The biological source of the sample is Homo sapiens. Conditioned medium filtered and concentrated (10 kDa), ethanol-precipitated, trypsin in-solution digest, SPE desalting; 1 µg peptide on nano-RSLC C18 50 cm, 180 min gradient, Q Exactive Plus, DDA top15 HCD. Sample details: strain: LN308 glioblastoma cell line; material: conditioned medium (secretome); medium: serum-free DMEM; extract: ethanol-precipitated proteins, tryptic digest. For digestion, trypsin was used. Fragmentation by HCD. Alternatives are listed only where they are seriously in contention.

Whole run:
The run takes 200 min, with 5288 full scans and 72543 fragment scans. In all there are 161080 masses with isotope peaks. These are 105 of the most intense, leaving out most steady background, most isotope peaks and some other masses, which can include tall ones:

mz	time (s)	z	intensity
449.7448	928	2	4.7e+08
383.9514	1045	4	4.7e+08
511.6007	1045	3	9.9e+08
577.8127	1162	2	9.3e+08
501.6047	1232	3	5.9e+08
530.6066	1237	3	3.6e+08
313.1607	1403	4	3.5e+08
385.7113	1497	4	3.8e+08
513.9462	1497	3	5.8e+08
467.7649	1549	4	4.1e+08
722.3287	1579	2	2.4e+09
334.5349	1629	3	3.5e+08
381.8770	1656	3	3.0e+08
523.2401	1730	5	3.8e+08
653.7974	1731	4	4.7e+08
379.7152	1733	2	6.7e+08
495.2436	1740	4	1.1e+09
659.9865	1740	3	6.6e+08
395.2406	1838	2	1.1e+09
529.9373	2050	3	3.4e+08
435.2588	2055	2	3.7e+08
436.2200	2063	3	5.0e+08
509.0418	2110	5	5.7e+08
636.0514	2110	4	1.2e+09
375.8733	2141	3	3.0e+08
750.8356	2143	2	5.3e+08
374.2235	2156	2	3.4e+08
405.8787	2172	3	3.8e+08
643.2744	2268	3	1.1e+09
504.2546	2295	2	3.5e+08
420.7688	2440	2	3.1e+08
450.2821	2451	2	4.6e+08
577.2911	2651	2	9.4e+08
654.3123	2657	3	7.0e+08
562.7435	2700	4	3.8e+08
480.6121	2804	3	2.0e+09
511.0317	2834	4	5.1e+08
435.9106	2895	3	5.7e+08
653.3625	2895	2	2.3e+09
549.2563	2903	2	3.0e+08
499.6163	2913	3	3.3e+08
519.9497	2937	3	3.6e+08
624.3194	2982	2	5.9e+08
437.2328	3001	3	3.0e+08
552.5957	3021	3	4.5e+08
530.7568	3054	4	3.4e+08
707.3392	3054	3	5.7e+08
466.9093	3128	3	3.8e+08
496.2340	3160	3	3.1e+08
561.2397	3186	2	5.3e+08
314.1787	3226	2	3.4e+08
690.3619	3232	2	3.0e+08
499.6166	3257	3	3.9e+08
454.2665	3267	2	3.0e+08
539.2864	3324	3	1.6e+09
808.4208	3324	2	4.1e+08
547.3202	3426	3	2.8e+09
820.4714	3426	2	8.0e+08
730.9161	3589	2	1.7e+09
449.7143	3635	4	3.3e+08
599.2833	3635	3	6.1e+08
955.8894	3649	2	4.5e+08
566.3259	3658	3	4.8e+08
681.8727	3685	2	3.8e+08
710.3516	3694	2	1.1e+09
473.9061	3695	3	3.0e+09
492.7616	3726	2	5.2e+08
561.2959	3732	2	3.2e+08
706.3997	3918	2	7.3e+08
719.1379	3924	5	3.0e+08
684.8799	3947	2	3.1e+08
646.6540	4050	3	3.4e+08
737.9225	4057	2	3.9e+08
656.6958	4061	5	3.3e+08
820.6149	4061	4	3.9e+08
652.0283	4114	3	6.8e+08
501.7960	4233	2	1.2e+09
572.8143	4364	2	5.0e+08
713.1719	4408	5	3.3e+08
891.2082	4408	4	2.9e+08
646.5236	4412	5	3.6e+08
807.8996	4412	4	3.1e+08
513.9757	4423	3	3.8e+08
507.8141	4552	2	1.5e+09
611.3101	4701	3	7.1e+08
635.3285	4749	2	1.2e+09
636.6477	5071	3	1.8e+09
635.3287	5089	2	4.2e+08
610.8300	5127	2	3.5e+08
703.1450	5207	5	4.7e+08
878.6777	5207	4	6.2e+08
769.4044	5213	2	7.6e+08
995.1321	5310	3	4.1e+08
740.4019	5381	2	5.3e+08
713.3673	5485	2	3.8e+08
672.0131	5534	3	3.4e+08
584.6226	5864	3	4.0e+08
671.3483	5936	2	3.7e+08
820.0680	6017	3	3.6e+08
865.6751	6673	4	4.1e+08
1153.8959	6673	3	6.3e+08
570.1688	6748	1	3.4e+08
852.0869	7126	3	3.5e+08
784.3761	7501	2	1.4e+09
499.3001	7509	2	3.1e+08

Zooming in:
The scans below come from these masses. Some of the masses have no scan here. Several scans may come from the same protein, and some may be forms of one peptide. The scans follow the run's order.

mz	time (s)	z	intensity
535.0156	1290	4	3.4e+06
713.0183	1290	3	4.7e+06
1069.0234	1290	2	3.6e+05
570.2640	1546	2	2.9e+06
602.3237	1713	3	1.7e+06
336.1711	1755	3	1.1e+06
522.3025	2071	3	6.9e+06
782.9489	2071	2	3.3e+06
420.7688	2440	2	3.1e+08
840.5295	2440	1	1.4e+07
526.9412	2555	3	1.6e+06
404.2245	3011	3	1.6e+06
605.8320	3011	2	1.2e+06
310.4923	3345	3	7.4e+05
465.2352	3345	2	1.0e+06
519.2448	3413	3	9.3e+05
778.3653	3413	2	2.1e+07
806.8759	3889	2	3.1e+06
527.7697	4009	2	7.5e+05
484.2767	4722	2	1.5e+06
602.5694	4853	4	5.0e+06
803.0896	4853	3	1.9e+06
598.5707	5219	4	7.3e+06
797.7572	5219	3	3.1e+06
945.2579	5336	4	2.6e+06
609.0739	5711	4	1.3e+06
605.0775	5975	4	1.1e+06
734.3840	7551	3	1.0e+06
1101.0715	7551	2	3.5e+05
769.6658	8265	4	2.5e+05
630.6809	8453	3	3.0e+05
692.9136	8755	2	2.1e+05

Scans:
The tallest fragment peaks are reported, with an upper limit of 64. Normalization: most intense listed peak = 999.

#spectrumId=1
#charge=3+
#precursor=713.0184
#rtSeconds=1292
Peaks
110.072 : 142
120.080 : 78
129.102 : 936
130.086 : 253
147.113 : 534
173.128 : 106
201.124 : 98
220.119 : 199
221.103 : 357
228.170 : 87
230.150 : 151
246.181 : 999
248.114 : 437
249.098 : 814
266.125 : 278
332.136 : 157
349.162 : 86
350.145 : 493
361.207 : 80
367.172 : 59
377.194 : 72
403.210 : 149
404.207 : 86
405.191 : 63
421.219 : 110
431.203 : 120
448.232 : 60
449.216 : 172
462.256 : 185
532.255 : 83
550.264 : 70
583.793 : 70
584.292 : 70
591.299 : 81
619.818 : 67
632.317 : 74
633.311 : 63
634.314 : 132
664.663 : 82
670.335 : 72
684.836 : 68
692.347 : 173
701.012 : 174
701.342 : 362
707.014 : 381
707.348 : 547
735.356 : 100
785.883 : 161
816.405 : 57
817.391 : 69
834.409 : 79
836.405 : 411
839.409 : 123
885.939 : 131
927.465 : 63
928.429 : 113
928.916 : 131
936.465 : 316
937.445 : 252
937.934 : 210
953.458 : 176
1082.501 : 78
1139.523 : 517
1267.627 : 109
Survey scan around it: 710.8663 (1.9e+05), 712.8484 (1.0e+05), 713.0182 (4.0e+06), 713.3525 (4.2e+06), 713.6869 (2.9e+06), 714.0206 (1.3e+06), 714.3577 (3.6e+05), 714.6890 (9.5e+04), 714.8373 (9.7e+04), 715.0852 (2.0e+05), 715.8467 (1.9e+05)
Interpretation: QHTVTTTTKGENFTETDVK (99%)
Interpreted peaks: {"imm(H)": 110.07, "imm(F)": 120.08, "y1-H2O+": 129.10, "y1-NH3+": 130.09, "y1+": 147.11, "internal TV-CO": 173.13, "internal TV": 201.12, "y2-H2O+": 228.17, "internal TK": 230.15, "y2+": 246.18, "b2-H2O+": 248.11, "b2-NH3+": 249.10, "b2+": 266.13, "b3-H2O+": 349.16, "b3-NH3+": 350.15, "y3+": 361.21, "b3+": 367.17, "b4-H2O+": 448.23, "b4-NH3+": 449.22, "y4+": 462.26, "b5-NH3+": 550.26, "b11-H2O++": 583.79, "b11-H2O++ 13C": 584.29, "y5+": 591.30, "y11++": 634.31, "y18+++": 670.34, "y12++": 684.84, "y6+": 692.35, "prec-H2O+++": 707.01, "prec-NH3+++": 707.35, "y13++": 735.36, "y14++": 785.88, "y15++": 836.41, "y7+": 839.41, "y16++": 885.94, "y17-H2O++": 927.47, "y17++": 936.47, "y8+": 953.46, "y9+": 1082.50, "y10+": 1139.52, "y11+": 1267.63}

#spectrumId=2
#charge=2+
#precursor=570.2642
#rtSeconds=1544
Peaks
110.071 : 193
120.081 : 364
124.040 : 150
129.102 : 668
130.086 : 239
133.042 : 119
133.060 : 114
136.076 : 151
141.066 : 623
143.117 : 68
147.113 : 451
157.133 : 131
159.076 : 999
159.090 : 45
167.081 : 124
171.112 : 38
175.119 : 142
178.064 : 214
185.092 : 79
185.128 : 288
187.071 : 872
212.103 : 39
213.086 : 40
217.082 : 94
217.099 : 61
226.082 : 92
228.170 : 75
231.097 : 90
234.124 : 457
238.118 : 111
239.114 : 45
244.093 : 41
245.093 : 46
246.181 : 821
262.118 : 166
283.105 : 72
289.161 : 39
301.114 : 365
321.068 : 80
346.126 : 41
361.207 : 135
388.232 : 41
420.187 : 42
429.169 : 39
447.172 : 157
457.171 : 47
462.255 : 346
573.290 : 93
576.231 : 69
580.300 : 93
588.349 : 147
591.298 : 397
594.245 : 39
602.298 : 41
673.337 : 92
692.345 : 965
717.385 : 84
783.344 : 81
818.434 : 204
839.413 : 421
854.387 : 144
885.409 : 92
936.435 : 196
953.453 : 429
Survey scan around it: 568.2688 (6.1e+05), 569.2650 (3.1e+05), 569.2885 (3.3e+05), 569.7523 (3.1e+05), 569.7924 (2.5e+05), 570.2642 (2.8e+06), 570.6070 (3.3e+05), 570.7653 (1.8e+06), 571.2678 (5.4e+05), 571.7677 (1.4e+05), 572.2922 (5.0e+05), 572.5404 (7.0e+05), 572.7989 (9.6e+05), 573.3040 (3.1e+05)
Compared with scan 1, the neutral mass is about 997.52 Da lighter. Shared peaks include scan 1's y1+, y2+, y3+, y4+, y5+, y6+, y7+ and y8+.
Interpretation: GENFTETDVK (99%)
Interpreted peaks: {"imm(F)": 120.08, "y1-H2O+": 129.10, "y1-NH3+": 130.09, "y1+": 147.11, "a2+": 159.08, "b2+": 187.07, "internal TE-H2O": 213.09, "internal TD": 217.08, "internal EN-H2O": 226.08, "y2-H2O+": 228.17, "internal TE": 231.10, "internal NF-CO": 234.12, "internal EN": 244.09, "y2+": 246.18, "internal NF": 262.12, "b3-H2O+": 283.11, "b3+": 301.11, "internal ETD": 346.13, "y3+": 361.21, "internal TETD": 447.17, "y4+": 462.26, "y5-H2O+": 573.29, "y5+": 591.30, "y6+": 692.35, "y7+": 839.41, "y8-NH3+": 936.44, "y8+": 953.45}

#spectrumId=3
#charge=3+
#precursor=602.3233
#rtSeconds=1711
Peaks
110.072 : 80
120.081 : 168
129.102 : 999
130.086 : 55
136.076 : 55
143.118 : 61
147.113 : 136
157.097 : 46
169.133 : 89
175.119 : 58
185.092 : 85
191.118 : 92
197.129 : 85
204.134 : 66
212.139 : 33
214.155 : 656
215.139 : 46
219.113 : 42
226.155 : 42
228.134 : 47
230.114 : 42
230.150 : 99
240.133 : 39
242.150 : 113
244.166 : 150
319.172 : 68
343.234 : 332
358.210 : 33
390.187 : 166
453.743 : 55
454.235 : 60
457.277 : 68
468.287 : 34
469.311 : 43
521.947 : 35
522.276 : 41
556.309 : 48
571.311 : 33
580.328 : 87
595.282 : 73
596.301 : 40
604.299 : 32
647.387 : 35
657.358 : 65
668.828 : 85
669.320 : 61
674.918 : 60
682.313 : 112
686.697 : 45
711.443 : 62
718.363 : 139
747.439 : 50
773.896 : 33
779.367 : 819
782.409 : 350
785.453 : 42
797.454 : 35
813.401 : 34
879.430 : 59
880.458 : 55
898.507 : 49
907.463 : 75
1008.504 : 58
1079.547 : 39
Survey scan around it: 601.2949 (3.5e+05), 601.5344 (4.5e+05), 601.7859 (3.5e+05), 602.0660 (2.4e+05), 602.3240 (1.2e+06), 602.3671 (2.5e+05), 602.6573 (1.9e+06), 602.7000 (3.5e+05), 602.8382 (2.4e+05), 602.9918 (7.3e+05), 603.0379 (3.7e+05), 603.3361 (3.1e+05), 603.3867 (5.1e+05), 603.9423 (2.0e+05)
Interpretation: [+57.0215]-AIKVEQATKPSFESGR (65%)
Interpreted peaks: {"imm(F)": 120.08, "internal PS-CO": 157.10, "y1+": 175.12, "internal PS": 185.09, "internal TK-H2O": 212.14, "a2+": 214.16, "b4-H2O++": 226.16, "internal TK": 230.15, "b2+": 242.15, "y3+": 319.17, "y7++": 390.19, "y8++": 454.24, "b4+": 469.31, "y5+": 595.28, "y12++": 668.83, "y6+": 682.31, "y13++": 718.36, "y14-NH3++": 773.90, "y7+": 779.37, "y14++": 782.41, "b7+": 797.45, "y8+": 907.46, "y9+": 1008.50, "y10+": 1079.55}

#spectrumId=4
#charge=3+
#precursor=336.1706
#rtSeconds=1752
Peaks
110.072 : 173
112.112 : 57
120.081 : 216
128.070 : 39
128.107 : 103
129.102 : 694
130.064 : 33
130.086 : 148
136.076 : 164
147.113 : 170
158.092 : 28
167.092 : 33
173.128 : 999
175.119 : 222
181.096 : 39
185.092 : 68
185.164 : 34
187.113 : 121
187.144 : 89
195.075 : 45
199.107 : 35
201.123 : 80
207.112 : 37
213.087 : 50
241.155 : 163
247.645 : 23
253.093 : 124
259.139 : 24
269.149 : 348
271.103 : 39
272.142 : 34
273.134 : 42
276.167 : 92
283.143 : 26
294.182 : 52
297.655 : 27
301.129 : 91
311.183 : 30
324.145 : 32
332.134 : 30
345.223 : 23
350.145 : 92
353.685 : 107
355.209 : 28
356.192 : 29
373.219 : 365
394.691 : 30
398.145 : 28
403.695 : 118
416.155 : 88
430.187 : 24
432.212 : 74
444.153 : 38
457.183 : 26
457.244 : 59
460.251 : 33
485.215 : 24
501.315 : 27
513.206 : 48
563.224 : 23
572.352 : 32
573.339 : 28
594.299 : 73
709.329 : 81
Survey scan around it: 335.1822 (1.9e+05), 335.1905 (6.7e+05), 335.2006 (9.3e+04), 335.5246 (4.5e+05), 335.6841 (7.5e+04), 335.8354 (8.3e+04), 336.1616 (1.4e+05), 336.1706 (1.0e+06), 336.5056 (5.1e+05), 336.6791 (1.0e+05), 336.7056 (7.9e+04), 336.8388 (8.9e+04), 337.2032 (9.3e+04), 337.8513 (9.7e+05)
Interpretation: SIPDHYFK (99%)
Interpreted peaks: {"imm(H)": 110.07, "imm(F)": 120.08, "y1-H2O+": 129.10, "y1-NH3+": 130.09, "imm(Y)": 136.08, "y1+": 147.11, "a2+": 173.13, "b2+": 201.12, "y2+": 294.18, "y4++": 297.66, "internal PDH": 350.15, "y6-H2O++": 394.69, "y6++": 403.70, "internal DHY": 416.16, "y3+": 457.24, "internal PDHY": 513.21, "internal DHYF": 563.22, "y4+": 594.30, "y5+": 709.33}

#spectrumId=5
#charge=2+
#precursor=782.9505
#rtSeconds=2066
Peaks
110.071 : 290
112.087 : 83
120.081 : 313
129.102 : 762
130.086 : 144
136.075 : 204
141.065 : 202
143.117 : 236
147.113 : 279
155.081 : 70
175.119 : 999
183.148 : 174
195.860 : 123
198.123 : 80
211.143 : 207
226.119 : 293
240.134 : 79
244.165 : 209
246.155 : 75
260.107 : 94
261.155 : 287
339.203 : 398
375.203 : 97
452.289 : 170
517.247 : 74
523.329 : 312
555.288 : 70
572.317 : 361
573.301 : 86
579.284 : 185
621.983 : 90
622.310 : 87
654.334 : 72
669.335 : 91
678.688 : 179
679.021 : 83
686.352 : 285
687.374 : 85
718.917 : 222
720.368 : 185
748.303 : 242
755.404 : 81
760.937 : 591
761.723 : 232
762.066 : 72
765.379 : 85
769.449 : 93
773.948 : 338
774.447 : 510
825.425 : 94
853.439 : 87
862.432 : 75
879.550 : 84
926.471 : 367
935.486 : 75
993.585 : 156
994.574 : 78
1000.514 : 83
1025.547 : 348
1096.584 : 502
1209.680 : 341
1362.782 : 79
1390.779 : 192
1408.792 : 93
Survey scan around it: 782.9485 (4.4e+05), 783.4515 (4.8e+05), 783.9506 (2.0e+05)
Interpretation: [+57.0215]-APIIAVTRNPQTAR (90%)
Interpreted peaks: {"imm(R-NH3)": 112.09, "y1+": 175.12, "internal PI-CO": 183.15, "a2+": 198.12, "internal PI": 211.14, "b2+": 226.12, "y2+": 246.16, "b3+": 339.20, "b4+": 452.29, "b5+": 523.33, "y5-NH3+": 555.29, "y5+": 572.32, "y6-NH3+": 669.34, "y6+": 686.35, "b13-NH3++": 687.37, "y13++": 718.92, "prec-H2O++": 773.95, "prec-NH3++": 774.45, "y7-NH3+": 825.43, "b8+": 879.55, "y8-NH3+": 926.47, "b9+": 993.59, "y9-NH3+": 1025.55, "y10-NH3+": 1096.58, "y11-NH3+": 1209.68, "a13+": 1362.78, "b13+": 1390.78}

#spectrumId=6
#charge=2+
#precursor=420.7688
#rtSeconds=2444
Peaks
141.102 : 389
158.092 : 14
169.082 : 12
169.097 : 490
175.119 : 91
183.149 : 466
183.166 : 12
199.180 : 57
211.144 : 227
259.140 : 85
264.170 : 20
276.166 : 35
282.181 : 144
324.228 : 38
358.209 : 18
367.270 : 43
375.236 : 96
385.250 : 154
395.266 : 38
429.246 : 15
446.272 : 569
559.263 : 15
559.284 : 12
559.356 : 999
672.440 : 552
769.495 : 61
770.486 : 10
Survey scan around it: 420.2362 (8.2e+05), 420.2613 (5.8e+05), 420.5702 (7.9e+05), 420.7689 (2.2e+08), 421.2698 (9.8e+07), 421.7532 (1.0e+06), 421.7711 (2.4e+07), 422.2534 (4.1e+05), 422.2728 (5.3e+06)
Interpretation: APIIAVTR (99%)
Interpreted peaks: {"a2+": 141.10, "y1-NH3+": 158.09, "b2+": 169.10, "y1+": 175.12, "internal PI-CO": 183.15, "internal PI": 211.14, "y2-NH3+": 259.14, "b3-H2O+": 264.17, "y2+": 276.17, "b3+": 282.18, "internal PII": 324.23, "y3-NH3+": 358.21, "a4+": 367.27, "y3+": 375.24, "y7++": 385.25, "b4+": 395.27, "y4-NH3+": 429.25, "y4+": 446.27, "y5+": 559.36, "y6+": 672.44, "y7+": 769.50}

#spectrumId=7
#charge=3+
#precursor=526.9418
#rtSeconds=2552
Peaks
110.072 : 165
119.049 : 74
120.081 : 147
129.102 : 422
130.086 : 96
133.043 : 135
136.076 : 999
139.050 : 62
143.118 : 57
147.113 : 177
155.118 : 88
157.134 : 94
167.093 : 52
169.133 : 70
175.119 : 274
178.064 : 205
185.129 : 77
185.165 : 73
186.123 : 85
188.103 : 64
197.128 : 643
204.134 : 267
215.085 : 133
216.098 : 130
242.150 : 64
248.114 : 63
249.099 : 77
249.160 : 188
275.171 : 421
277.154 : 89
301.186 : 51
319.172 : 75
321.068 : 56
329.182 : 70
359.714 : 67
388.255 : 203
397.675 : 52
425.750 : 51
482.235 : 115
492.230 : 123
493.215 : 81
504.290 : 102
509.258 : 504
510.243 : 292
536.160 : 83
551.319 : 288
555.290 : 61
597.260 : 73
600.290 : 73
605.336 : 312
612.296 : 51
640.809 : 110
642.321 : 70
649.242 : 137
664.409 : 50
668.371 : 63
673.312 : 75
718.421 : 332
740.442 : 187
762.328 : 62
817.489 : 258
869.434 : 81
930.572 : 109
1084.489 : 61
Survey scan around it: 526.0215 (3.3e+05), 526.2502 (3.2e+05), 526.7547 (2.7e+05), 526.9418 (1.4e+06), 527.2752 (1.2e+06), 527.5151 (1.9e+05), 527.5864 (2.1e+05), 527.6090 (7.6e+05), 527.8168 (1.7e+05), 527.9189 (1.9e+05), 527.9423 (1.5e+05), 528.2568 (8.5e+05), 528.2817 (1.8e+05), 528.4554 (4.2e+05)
Interpretation: C[+57.0215]C[+57.0215]SGAIIVLTK[+57.0215]SGR (90%)
Interpreted peaks: {"a1+": 133.04, "y1+": 175.12, "internal SGA": 216.10, "internal GAI": 242.15, "y3+": 319.17, "b2+": 321.07, "internal SGAI": 329.18, "y6++": 359.71, "y4+": 504.29, "b5+": 536.16, "y5+": 605.34, "b6+": 649.24, "y6+": 718.42, "b7+": 762.33, "y7+": 817.49, "y8+": 930.57}

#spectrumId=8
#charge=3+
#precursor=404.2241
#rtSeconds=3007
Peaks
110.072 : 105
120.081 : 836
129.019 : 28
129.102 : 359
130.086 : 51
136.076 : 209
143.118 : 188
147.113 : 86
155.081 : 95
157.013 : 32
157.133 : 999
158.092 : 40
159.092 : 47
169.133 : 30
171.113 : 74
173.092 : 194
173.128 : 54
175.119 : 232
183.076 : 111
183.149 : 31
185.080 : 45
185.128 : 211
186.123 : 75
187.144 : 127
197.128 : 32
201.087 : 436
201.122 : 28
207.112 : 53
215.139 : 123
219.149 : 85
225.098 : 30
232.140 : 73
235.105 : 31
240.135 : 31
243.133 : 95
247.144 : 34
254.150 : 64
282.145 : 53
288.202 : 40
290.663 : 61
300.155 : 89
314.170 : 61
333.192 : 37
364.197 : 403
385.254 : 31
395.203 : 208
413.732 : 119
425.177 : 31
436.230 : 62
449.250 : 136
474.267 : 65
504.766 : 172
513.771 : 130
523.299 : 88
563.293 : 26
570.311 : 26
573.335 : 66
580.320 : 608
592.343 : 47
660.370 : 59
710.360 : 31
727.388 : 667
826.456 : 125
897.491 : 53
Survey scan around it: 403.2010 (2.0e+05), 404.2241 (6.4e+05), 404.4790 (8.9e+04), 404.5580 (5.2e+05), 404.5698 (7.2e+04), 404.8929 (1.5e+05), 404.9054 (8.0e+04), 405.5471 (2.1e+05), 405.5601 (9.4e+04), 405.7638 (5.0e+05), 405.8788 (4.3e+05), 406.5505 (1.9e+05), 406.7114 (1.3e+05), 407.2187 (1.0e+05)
Interpretation: ALEAVFGKYGR (99%)
Interpreted peaks: {"imm(F)": 120.08, "imm(Y)": 136.08, "internal AV-CO": 143.12, "a2+": 157.13, "y1-NH3+": 158.09, "internal AV": 171.11, "internal EA-CO": 173.09, "y1+": 175.12, "internal EA-H2O": 183.08, "b2+": 185.13, "internal GK": 186.12, "internal EA": 201.09, "internal LE-CO": 215.14, "internal VF-CO": 219.15, "y2+": 232.14, "internal LE": 243.13, "internal VF": 247.14, "internal EAV-H2O": 282.15, "y5++": 290.66, "internal EAV": 300.16, "b3+": 314.17, "internal FGK": 333.19, "y6++": 364.20, "y3+": 395.20, "y7++": 413.73, "y8++": 449.25, "y9-H2O++": 504.77, "y9++": 513.77, "y4+": 523.30, "y5-NH3+": 563.29, "y10++": 570.31, "y5+": 580.32, "y6-NH3+": 710.36, "y6+": 727.39, "y7+": 826.46, "y8+": 897.49}

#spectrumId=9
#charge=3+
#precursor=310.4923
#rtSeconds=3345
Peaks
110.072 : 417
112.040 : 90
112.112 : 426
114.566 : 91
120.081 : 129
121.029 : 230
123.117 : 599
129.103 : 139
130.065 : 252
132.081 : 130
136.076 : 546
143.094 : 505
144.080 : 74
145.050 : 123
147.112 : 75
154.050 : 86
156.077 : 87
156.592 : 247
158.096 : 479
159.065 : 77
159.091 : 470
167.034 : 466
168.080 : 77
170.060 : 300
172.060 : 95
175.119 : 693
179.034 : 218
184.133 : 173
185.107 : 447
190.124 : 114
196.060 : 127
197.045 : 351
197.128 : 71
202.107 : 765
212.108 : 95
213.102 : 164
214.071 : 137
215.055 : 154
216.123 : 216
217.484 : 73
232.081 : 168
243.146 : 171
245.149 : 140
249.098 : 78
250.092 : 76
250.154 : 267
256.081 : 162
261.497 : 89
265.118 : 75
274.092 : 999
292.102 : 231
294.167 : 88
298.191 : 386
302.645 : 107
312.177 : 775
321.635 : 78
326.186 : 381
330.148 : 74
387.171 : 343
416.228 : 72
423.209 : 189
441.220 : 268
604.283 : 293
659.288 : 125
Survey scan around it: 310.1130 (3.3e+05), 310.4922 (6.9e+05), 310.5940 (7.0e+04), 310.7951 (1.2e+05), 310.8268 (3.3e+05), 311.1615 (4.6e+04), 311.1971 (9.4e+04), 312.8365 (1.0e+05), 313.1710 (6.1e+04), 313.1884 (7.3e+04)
Interpretation: NKVM[+15.9949]EHR (90%)
Interpreted peaks: {"imm(H)": 110.07, "y2++": 156.59, "y1+": 175.12, "y3-H2O++": 212.11, "b2+": 243.15, "y2-H2O+": 294.17, "y2+": 312.18, "y3-H2O+": 423.21, "y3+": 441.22}

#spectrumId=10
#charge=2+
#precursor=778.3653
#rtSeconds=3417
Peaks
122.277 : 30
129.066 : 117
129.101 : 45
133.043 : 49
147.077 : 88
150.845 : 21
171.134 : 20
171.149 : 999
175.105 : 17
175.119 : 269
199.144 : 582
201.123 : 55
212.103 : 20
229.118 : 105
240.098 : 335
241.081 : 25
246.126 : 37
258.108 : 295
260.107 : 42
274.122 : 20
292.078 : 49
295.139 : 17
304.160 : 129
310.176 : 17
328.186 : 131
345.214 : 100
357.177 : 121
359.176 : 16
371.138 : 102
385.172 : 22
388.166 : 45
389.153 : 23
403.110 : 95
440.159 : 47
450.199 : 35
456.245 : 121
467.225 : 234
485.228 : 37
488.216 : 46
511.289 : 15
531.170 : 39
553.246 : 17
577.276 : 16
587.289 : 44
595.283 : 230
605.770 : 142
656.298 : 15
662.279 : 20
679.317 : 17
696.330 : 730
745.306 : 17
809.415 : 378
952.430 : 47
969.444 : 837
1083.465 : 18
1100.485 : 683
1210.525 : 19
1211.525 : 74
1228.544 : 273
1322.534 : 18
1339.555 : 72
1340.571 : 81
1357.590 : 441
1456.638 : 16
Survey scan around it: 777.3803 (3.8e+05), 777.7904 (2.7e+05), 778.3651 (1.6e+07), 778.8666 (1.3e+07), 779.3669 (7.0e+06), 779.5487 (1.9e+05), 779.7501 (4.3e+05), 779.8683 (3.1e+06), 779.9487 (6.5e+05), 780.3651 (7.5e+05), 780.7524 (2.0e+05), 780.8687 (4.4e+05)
Interpretation: VVEQMC[+57.0215]ITQYER (99%)
Interpreted peaks: {"imm(C(cam))": 133.04, "a2+": 171.15, "y1+": 175.12, "b2+": 199.14, "internal VE-CO": 201.12, "internal VE": 229.12, "internal EQ-H2O": 240.10, "internal C[+57.0215]I-CO": 246.13, "internal EQ": 258.11, "internal QM": 260.11, "internal C[+57.0215]I": 274.12, "internal MC[+57.0215]": 292.08, "y2+": 304.16, "b3-H2O+": 310.18, "b3+": 328.19, "internal VEQ": 357.18, "y3-NH3+": 450.20, "b4+": 456.25, "y3+": 467.23, "y7++": 485.23, "internal VEQM": 488.22, "y4-H2O+": 577.28, "b5+": 587.29, "y4+": 595.28, "y9-H2O++": 605.77, "y5+": 696.33, "y6+": 809.42, "y7+": 969.44, "y8-NH3+": 1083.47, "y8+": 1100.49, "y9-H2O+": 1210.53, "y9-NH3+": 1211.53, "y9+": 1228.54, "y10-NH3+": 1340.57, "y10+": 1357.59}

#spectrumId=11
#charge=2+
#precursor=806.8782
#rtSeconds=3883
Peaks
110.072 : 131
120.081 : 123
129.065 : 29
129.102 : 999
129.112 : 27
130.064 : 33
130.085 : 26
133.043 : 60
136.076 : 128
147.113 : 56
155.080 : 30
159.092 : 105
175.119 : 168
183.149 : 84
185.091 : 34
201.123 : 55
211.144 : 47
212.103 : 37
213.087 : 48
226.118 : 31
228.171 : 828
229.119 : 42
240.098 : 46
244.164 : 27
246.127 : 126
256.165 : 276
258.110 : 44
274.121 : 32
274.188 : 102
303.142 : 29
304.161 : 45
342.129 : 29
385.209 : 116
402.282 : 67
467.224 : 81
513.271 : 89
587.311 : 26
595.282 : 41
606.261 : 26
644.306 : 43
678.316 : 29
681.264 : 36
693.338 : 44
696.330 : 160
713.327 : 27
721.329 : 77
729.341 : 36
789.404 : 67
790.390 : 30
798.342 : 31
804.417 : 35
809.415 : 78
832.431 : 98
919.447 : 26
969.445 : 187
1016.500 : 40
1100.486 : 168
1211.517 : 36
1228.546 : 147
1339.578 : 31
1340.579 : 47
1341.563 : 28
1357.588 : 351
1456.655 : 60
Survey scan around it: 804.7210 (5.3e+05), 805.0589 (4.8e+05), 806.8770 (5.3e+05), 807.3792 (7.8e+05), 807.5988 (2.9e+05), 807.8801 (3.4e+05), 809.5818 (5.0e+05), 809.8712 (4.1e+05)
Against scan 10, this peptide measures about 57.03 Da heavier. The peaks in common include that scan's y3+, y4+, y5+, y6+, y7+, y8+, y9+ and y10+. Moved by the same mass: scan 10's b2+ to 256.17, b3+ to 385.21, b4+ to 513.27, b5+ to 644.31.
Interpretation: [+57.0215]-VVEQMC[+57.0215]ITQYER (80%)
Interpreted peaks: {"a1+": 129.10, "imm(C(cam))": 133.04, "imm(Y)": 136.08, "y1+": 175.12, "internal VE-CO": 201.12, "a2+": 228.17, "internal VE": 229.12, "internal EQ-H2O": 240.10, "internal C[+57.0215]I-CO": 246.13, "b2+": 256.17, "internal EQ": 258.11, "internal C[+57.0215]I": 274.12, "y2+": 304.16, "b3+": 385.21, "y3+": 467.22, "b4+": 513.27, "y4+": 595.28, "y9-NH3++": 606.26, "b5+": 644.31, "y5-H2O+": 678.32, "y5+": 696.33, "y6+": 809.42, "y7+": 969.45, "y8+": 1100.49, "y9-NH3+": 1211.52, "y9+": 1228.55, "y10-H2O+": 1339.58, "y10-H2O+ 13C": 1340.58, "y10+": 1357.59, "y11+": 1456.66}

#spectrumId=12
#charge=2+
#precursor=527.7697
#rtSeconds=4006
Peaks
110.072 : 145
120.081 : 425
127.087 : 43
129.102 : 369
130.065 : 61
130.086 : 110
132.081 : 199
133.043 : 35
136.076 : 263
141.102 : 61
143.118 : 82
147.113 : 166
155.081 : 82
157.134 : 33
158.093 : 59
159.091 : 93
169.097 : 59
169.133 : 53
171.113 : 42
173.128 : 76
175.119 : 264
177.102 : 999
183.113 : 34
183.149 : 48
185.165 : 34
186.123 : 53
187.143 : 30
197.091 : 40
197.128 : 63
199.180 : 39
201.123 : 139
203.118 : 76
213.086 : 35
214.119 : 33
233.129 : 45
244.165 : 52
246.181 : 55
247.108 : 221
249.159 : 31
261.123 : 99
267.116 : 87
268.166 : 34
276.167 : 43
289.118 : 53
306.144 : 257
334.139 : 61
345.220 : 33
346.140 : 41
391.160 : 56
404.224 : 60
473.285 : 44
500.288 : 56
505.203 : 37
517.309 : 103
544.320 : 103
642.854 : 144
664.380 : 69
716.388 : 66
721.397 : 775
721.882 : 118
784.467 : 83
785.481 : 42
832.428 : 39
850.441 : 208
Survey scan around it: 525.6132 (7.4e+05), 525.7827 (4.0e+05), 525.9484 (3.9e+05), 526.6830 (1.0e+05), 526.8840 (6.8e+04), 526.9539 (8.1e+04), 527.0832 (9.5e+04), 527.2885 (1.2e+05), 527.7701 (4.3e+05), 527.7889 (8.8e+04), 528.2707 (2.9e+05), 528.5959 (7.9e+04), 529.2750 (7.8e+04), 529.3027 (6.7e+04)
Interpretation: [+57.0215]-FEGFIQTR (85%)
Interpreted peaks: {"imm(F)": 120.08, "y1-NH3+": 158.09, "y1+": 175.12, "a1+": 177.10, "y2+": 276.17, "a2+": 306.14, "b2+": 334.14, "b3+": 391.16, "y3+": 404.22, "y4+": 517.31, "y5+": 664.38, "y6+": 721.40, "y7-H2O+": 832.43, "y7+": 850.44}

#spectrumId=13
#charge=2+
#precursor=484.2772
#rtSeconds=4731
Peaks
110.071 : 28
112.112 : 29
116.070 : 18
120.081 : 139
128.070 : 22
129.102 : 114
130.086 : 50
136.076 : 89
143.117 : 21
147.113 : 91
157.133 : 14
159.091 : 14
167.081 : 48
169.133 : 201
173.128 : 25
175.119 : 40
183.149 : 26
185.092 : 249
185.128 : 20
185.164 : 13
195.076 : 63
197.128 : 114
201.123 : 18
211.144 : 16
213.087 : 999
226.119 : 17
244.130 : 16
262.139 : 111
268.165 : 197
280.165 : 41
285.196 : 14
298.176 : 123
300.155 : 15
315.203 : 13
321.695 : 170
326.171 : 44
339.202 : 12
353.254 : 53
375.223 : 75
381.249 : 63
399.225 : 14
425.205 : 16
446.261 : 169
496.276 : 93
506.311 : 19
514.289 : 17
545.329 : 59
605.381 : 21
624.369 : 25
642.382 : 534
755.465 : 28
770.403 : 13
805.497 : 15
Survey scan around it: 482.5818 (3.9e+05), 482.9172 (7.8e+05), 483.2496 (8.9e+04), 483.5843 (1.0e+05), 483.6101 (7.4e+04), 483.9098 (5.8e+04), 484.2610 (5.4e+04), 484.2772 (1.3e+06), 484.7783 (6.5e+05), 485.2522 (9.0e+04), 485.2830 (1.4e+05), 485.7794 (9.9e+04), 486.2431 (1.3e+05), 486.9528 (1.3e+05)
Interpretation: [+26.0157]-EGLPVALDK (85%)
Interpreted peaks: {"a1+": 128.07, "y1-H2O+": 129.10, "y1-NH3+": 130.09, "y1+": 147.11, "internal AL-CO": 157.13, "internal PV-CO": 169.13, "internal LP-CO": 183.15, "a2+": 185.09, "internal AL": 185.13, "b2-H2O+": 195.08, "internal PV": 197.13, "internal LP": 211.14, "b2+": 213.09, "y2-H2O+": 244.13, "y2+": 262.14, "internal GLP": 268.17, "a3+": 298.18, "internal ALD": 300.16, "y6++": 321.70, "b3+": 326.17, "y3+": 375.22, "internal LPVA": 381.25, "internal VALD": 399.23, "y4+": 446.26, "internal PVALD": 496.28, "y5+": 545.33, "y6-H2O+": 624.37, "y6+": 642.38, "y7+": 755.47}

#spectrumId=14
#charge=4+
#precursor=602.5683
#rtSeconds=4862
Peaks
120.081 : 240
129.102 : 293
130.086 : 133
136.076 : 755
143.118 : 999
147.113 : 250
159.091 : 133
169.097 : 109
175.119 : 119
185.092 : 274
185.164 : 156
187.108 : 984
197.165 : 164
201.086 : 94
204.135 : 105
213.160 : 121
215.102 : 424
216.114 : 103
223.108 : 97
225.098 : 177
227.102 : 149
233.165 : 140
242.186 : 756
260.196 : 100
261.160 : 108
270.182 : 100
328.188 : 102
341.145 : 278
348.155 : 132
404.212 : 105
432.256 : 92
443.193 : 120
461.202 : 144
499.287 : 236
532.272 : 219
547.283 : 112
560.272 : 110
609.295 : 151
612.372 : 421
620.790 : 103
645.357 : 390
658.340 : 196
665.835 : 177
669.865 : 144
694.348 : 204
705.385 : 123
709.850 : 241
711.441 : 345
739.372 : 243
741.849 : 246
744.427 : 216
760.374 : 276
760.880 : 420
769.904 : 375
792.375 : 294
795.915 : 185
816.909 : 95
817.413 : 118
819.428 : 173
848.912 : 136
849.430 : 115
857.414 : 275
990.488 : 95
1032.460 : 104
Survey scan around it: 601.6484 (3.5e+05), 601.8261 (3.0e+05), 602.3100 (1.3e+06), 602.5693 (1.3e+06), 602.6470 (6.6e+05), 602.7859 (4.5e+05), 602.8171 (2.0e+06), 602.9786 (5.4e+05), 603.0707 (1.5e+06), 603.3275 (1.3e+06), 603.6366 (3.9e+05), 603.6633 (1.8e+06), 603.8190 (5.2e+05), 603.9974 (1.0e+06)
Interpretation: KGDVVIVLTGWRPGSGFTNTM[+15.9949]R (90%)
Interpreted peaks: {"imm(F)": 120.08, "imm(W)": 159.09, "b2-NH3+": 169.10, "y1+": 175.12, "b5+": 499.29, "b6+": 612.37, "y13-CH4SO++": 709.85, "b7+": 711.44, "y13++": 741.85, "y14-CH4SO++": 760.37, "y14-CH4SO++ 13C": 760.88, "y14++": 792.38, "y15++": 848.91}

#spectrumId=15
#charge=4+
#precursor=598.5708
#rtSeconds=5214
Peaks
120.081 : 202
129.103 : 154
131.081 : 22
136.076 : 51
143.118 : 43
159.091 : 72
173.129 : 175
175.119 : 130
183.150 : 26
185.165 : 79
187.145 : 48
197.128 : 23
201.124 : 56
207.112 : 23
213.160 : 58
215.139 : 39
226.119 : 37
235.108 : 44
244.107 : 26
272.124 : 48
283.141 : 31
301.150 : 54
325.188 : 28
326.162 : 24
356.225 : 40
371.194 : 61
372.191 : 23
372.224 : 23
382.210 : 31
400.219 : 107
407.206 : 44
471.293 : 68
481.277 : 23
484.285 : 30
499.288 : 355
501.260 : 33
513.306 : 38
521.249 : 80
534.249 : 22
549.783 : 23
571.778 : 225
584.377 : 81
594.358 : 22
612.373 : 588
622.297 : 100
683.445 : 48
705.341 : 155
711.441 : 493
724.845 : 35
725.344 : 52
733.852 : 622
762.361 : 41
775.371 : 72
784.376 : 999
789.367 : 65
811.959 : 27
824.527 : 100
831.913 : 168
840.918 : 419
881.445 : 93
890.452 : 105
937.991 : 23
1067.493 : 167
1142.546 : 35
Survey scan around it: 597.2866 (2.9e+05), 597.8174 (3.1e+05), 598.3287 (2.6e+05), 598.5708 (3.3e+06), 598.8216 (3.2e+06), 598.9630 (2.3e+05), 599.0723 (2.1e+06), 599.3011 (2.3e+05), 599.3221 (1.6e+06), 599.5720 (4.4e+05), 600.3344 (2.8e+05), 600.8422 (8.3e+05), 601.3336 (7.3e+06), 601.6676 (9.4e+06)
Against scan 14, the neutral mass is about 15.99 Da lighter. Shared peaks include that scan's b5+, b6+, b7+ and y1+. Shifted by that mass, divided by the ion's charge: that scan's y13++ to 733.85, y14++ to 784.38, y15++ to 840.92.
Interpretation: KGDVVIVLTGWRPGSGFTNTMR (99%)
Interpreted peaks: {"imm(F)": 120.08, "imm(W)": 159.09, "y1+": 175.12, "internal VI-CO": 185.17, "internal LT-CO": 187.15, "internal LT-H2O": 197.13, "internal VI": 213.16, "internal LT": 215.14, "internal GW": 244.11, "internal GDV": 272.12, "b3-H2O+": 283.14, "b3+": 301.15, "b7++": 356.23, "internal GDVV": 371.19, "a4+": 372.22, "b4-H2O+": 382.21, "b4+": 400.22, "y3+": 407.21, "a5+": 471.29, "b5-H2O+": 481.28, "b5+": 499.29, "internal TGWR": 501.26, "y4+": 521.25, "y10++": 534.25, "a6+": 584.38, "b6-H2O+": 594.36, "b6+": 612.37, "y5+": 622.30, "a7+": 683.45, "y12++": 705.34, "b7+": 711.44, "y13-H2O++": 724.85, "y13-NH3++": 725.34, "y13++": 733.85, "y14-H2O++": 775.37, "y14++": 784.38, "b16++": 811.96, "b8+": 824.53, "y15-H2O++": 831.91, "y15++": 840.92, "y16-H2O++": 881.45, "y16++": 890.45, "y17-H2O++": 937.99, "y10+": 1067.49}

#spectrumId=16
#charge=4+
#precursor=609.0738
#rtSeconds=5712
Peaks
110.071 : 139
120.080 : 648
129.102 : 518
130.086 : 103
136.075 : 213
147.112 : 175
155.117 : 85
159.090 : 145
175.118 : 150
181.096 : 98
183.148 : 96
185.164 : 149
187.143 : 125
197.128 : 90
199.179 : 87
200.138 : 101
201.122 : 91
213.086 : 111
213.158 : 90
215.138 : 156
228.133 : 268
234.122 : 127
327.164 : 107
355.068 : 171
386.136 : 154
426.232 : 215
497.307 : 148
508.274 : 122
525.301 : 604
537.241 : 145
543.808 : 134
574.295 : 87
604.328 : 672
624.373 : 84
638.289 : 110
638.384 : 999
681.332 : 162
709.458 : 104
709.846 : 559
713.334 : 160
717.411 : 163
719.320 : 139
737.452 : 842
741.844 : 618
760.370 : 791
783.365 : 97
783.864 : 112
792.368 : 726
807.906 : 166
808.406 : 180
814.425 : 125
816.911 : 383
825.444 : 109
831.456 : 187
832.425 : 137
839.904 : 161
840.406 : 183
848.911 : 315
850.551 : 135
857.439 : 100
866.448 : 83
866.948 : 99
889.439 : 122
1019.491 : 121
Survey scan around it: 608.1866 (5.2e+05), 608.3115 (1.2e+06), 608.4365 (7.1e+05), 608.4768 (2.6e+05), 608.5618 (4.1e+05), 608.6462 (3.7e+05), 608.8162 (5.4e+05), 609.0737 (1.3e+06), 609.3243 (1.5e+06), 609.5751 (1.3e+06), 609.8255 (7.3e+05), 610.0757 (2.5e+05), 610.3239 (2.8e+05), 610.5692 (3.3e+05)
Compared with scan 14, the neutral mass is about 26.02 Da heavier. Recurring here: scan 14's y1+, y13++, y14++ and y15++. Moved by the same mass: that scan's b5+ to 525.30, b6+ to 638.38, b7+ to 737.45.
Interpretation: [+26.0157]-KGDVVIVLTGWRPGSGFTNTM[+15.9949]R (60%)
Interpreted peaks: {"imm(F)": 120.08, "b1+": 155.12, "imm(W)": 159.09, "y1+": 175.12, "internal VI-CO": 185.16, "internal LT-CO": 187.14, "internal LT-H2O": 197.13, "internal VI": 213.16, "internal LT": 215.14, "b3+": 327.16, "b4+": 426.23, "a5+": 497.31, "b5-NH3+": 508.27, "b5+": 525.30, "y4+": 537.24, "y5-CH4SO+": 574.30, "y5+": 638.29, "b6+": 638.38, "y12-CH4SO++": 681.33, "a7+": 709.46, "y13-CH4SO++": 709.85, "y12++": 713.33, "b7+": 737.45, "y13++": 741.84, "y14-CH4SO++": 760.37, "y14-H2O++": 783.37, "y14-H2O++ 13C": 783.86, "y14++": 792.37, "y15-CH4SO++": 816.91, "y15-H2O++": 839.90, "y15-H2O++ 13C": 840.41, "y15++": 848.91, "y16-H2O++": 889.44, "y10-CH4SO+": 1019.49}

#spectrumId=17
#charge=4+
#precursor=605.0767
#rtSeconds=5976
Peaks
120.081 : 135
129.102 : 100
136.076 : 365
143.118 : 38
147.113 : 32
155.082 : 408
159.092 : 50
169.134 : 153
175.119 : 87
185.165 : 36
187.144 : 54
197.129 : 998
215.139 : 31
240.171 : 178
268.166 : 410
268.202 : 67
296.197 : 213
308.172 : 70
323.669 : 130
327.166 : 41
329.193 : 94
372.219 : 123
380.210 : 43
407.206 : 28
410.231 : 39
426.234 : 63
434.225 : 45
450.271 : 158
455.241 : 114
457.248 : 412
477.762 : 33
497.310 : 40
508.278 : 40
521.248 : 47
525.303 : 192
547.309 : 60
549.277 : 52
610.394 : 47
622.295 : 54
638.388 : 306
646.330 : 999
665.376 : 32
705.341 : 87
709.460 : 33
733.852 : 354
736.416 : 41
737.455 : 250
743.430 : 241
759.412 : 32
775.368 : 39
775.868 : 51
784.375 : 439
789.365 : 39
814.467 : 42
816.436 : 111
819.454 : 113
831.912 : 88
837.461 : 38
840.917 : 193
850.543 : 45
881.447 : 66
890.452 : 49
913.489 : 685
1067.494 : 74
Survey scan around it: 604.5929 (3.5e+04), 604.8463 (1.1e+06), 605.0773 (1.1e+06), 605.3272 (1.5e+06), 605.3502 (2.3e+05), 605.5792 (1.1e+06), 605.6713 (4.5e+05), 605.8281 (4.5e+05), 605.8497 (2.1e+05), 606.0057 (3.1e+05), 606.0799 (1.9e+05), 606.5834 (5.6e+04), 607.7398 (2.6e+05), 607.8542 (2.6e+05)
Interpretation: unidentified

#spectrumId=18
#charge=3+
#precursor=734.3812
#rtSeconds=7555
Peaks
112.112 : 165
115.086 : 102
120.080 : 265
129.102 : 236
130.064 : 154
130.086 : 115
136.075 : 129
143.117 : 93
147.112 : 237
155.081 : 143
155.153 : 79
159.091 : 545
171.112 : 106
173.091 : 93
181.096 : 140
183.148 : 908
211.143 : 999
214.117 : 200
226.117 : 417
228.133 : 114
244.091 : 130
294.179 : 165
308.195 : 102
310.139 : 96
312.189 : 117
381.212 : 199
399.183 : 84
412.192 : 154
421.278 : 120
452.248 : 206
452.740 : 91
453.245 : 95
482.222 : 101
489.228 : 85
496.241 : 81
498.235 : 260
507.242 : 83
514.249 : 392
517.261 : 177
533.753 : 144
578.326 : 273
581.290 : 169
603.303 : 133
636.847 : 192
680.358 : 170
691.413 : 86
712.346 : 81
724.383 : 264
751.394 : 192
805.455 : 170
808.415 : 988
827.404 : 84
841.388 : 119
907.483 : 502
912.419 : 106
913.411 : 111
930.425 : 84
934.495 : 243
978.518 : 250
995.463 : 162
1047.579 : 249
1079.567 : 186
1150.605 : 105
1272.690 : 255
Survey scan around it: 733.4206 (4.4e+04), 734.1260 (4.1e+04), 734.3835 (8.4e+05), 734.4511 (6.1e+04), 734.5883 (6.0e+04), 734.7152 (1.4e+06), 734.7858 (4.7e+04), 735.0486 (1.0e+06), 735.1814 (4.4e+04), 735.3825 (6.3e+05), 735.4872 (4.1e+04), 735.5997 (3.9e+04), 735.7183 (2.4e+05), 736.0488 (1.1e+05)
Interpretation: [+26.0157]-LAPITSDPTEATAVGAVEASFK (85%)
Interpreted peaks: {"a1+": 112.11, "imm(F)": 120.08, "y1-H2O+": 129.10, "y1-NH3+": 130.09, "internal AV-CO": 143.12, "y1+": 147.11, "internal AT-H2O": 155.08, "internal AV": 171.11, "internal AT": 173.09, "a2+": 183.15, "b2+": 211.14, "internal AVG": 228.13, "y2+": 294.18, "b3+": 308.20, "internal PIT": 312.19, "y3+": 381.21, "internal PTEA": 399.18, "b4+": 421.28, "y4+": 452.25, "internal PITSD": 514.25, "y5+": 581.29, "y6+": 680.36, "b7+": 724.38, "y7+": 751.39, "y8+": 808.42, "y9+": 907.48, "y10+": 978.52, "y11+": 1079.57, "y12+": 1150.61}

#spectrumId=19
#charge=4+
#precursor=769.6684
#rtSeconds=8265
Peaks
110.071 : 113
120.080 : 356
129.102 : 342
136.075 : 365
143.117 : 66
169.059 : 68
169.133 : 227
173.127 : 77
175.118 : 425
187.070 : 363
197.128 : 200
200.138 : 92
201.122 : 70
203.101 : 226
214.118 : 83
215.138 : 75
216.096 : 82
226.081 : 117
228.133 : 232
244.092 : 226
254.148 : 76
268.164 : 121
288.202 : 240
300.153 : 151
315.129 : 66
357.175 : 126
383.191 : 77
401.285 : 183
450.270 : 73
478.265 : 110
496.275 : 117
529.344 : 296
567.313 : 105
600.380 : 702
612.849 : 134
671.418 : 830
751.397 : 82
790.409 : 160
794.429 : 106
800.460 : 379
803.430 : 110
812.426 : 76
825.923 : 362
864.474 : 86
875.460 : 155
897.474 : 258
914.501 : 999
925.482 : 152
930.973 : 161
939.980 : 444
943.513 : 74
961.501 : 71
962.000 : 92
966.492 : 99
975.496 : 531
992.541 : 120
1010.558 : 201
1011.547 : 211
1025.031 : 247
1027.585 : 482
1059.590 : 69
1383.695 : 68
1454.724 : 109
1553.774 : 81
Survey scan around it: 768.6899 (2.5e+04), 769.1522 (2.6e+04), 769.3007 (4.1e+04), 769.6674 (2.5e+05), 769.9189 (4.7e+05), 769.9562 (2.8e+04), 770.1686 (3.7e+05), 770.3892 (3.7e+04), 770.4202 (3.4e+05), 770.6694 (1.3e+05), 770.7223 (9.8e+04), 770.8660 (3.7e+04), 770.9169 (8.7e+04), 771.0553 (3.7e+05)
Interpretation: EGLPVALDKHILGFDTGDAVLNEAAQILR (99%)
Interpreted peaks: {"imm(H)": 110.07, "imm(F)": 120.08, "b2-H2O+": 169.06, "internal PV-CO": 169.13, "y1+": 175.12, "b2+": 187.07, "internal PV": 197.13, "internal LN-CO": 200.14, "internal NE-CO": 216.10, "internal NE-H2O": 226.08, "internal LN": 228.13, "internal NE": 244.09, "internal GLP": 268.16, "y2+": 288.20, "b3+": 300.15, "internal NEA": 315.13, "internal LNE": 357.18, "y3+": 401.29, "b5-H2O+": 478.27, "b5+": 496.28, "y4+": 529.34, "b6+": 567.31, "y5+": 600.38, "y6+": 671.42, "b15-H2O++": 794.43, "y7+": 800.46, "b15++": 803.43, "y8-NH3+": 897.47, "y8+": 914.50, "b18-H2O++": 930.97, "b18++": 939.98, "b19-H2O++": 966.49, "b19++": 975.50, "y9-NH3+": 1010.56, "b20++": 1025.03, "y9+": 1027.59}

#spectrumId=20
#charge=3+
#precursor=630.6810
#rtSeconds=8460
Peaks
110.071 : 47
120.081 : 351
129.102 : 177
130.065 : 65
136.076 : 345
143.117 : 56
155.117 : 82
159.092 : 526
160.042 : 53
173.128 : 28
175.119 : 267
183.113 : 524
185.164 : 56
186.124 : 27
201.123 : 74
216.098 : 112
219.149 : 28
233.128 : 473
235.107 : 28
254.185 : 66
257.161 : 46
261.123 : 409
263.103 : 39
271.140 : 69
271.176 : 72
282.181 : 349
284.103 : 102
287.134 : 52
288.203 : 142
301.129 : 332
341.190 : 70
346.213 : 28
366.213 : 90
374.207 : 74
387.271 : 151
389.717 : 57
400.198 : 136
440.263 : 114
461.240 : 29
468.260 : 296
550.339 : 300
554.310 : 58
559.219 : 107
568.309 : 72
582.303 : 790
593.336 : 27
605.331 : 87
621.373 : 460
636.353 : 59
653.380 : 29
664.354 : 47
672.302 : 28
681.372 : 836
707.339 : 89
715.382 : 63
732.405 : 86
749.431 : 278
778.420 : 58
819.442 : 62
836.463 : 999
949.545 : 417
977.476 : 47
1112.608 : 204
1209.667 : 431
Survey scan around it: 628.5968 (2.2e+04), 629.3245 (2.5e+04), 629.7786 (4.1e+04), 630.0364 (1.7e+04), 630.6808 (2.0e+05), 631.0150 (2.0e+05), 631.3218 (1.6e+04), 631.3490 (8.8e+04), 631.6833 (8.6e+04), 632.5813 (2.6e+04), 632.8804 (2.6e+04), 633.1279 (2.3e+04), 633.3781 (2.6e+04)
Interpretation: [+26.0157]-VGVWNVPYISQAYVIR (85%)
Interpreted peaks: {"imm(Y)": 136.08, "a2+": 155.12, "imm(W)": 159.09, "internal IS-CO": 173.13, "y1+": 175.12, "b2+": 183.11, "internal IS": 201.12, "internal SQ": 216.10, "internal PY-CO": 233.13, "internal AY": 235.11, "a3+": 254.19, "internal PY": 261.12, "y2-NH3+": 271.18, "b3+": 282.18, "internal SQA": 287.13, "y2+": 288.20, "internal WN": 301.13, "internal PYI": 374.21, "y3+": 387.27, "internal VWN": 400.20, "a4+": 440.26, "internal PYIS": 461.24, "b4+": 468.26, "y4+": 550.34, "a5+": 554.31, "b5+": 582.30, "y10++": 605.33, "y5+": 621.37, "a6+": 653.38, "b6+": 681.37, "y6-NH3+": 732.41, "y6+": 749.43, "b7+": 778.42, "y7-NH3+": 819.44, "y7+": 836.46, "y8+": 949.55, "y9+": 1112.61, "y10+": 1209.67}

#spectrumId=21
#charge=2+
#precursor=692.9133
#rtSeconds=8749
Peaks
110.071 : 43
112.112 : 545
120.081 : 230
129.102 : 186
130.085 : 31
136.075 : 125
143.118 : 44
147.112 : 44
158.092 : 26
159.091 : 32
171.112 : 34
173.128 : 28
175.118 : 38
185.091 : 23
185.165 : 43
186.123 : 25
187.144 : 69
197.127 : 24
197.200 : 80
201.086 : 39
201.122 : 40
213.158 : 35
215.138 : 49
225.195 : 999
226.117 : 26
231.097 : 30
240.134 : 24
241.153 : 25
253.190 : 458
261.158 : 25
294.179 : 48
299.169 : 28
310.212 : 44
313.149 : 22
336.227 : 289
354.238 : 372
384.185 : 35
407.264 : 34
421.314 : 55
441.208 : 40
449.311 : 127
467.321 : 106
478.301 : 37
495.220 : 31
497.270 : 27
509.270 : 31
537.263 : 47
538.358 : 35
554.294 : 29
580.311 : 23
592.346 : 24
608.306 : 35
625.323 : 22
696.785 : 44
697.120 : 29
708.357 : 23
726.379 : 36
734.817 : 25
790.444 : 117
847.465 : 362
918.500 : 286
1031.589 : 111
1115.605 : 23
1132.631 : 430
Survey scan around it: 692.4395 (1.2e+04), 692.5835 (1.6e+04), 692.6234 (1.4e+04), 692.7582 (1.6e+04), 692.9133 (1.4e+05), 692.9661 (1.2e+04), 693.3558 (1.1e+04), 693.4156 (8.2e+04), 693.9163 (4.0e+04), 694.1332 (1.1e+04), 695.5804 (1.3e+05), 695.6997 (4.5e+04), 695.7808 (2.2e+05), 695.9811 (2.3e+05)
Interpretation: [+26.0157]-IITLAGPTNAIFK (80%)
Interpreted peaks: {"a1+": 112.11, "imm(F)": 120.08, "y1-H2O+": 129.10, "y1-NH3+": 130.09, "y1+": 147.11, "internal IT-CO": 187.14, "internal IT-H2O": 197.13, "internal IT": 215.14, "a2+": 225.20, "internal AGP": 226.12, "b2+": 253.19, "internal IF": 261.16, "y2+": 294.18, "internal NAI": 299.17, "internal PTN": 313.15, "b3-H2O+": 336.23, "b3+": 354.24, "internal PTNA": 384.19, "y3+": 407.26, "b4-H2O+": 449.31, "b4+": 467.32, "y4+": 478.30, "internal PTNAI": 497.27, "b5+": 538.36, "y5+": 592.35, "y7+": 790.44, "y8+": 847.47, "y9+": 918.50, "y10+": 1031.59, "y11-NH3+": 1115.61, "y11+": 1132.63}

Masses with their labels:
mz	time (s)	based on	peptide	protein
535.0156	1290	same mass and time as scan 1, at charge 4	QHTVTTTTKGENFTETDVK	PRNP
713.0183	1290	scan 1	QHTVTTTTKGENFTETDVK	PRNP
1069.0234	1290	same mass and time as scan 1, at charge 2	QHTVTTTTKGENFTETDVK	PRNP
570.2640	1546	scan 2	GENFTETDVK	PRNP
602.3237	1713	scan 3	[+57.0215]-AIKVEQATKPSFESGR (uncertain)	RBMX, if the peptide is right
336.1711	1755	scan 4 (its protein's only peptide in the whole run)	SIPDHYFK	IL7R (rests on one peptide)
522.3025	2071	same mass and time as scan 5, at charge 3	[+57.0215]-APIIAVTRNPQTAR	PKM
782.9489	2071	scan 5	[+57.0215]-APIIAVTRNPQTAR	PKM
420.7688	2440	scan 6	APIIAVTR	PKM
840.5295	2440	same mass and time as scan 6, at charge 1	APIIAVTR	PKM
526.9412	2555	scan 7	C[+57.0215]C[+57.0215]SGAIIVLTK[+57.0215]SGR	PKM
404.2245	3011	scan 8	ALEAVFGKYGR	RBMX
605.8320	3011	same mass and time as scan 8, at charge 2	ALEAVFGKYGR	RBMX
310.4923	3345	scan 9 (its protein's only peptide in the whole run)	NKVM[+15.9949]EHR	MOSPD2 (rests on one peptide)
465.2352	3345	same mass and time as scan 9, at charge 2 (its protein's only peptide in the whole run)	NKVM[+15.9949]EHR	MOSPD2 (rests on one peptide)
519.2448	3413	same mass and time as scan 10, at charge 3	VVEQMC[+57.0215]ITQYER	PRNP
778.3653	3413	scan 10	VVEQMC[+57.0215]ITQYER	PRNP
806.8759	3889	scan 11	[+57.0215]-VVEQMC[+57.0215]ITQYER (uncertain)	PRNP, if the peptide is right
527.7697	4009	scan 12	[+57.0215]-FEGFIQTR	ADAM10
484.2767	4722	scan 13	[+26.0157]-EGLPVALDK	RTRAF
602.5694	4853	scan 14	KGDVVIVLTGWRPGSGFTNTM[+15.9949]R	PKM
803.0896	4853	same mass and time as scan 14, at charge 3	KGDVVIVLTGWRPGSGFTNTM[+15.9949]R	PKM
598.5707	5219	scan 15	KGDVVIVLTGWRPGSGFTNTMR	PKM
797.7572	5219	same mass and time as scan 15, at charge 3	KGDVVIVLTGWRPGSGFTNTMR	PKM
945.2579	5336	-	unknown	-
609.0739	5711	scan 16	[+26.0157]-KGDVVIVLTGWRPGSGFTNTM[+15.9949]R (uncertain)	PKM, if the peptide is right
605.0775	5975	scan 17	unknown	-
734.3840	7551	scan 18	[+26.0157]-LAPITSDPTEATAVGAVEASFK	PKM
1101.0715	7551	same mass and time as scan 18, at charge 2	[+26.0157]-LAPITSDPTEATAVGAVEASFK	PKM
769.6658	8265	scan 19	EGLPVALDKHILGFDTGDAVLNEAAQILR	RTRAF
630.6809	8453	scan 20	[+26.0157]-VGVWNVPYISQAYVIR	PLOD3
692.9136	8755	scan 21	[+26.0157]-IITLAGPTNAIFK (uncertain)	PCBP2, if the peptide is right

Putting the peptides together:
- Scans 1, 2 and 10: 3 peptides of Major prion protein (PRNP, P04156). These scans cover residues 186-204 and 209-220 of its 253 residues. Scan 11 may belong here too.
- Scans 5, 6, 7, 14, 15 and 18: 5 peptides of Pyruvate kinase PKM (PKM, P14618). These scans cover residues 401-436, 448-461 and 505-526 of its 531 residues. Scan 16 may belong here too.
- Scans 13 and 19: 2 peptides of RNA transcription, translation and transport factor protein (RTRAF, Q9Y224). These scans cover residues 177-205 of its 244 residues.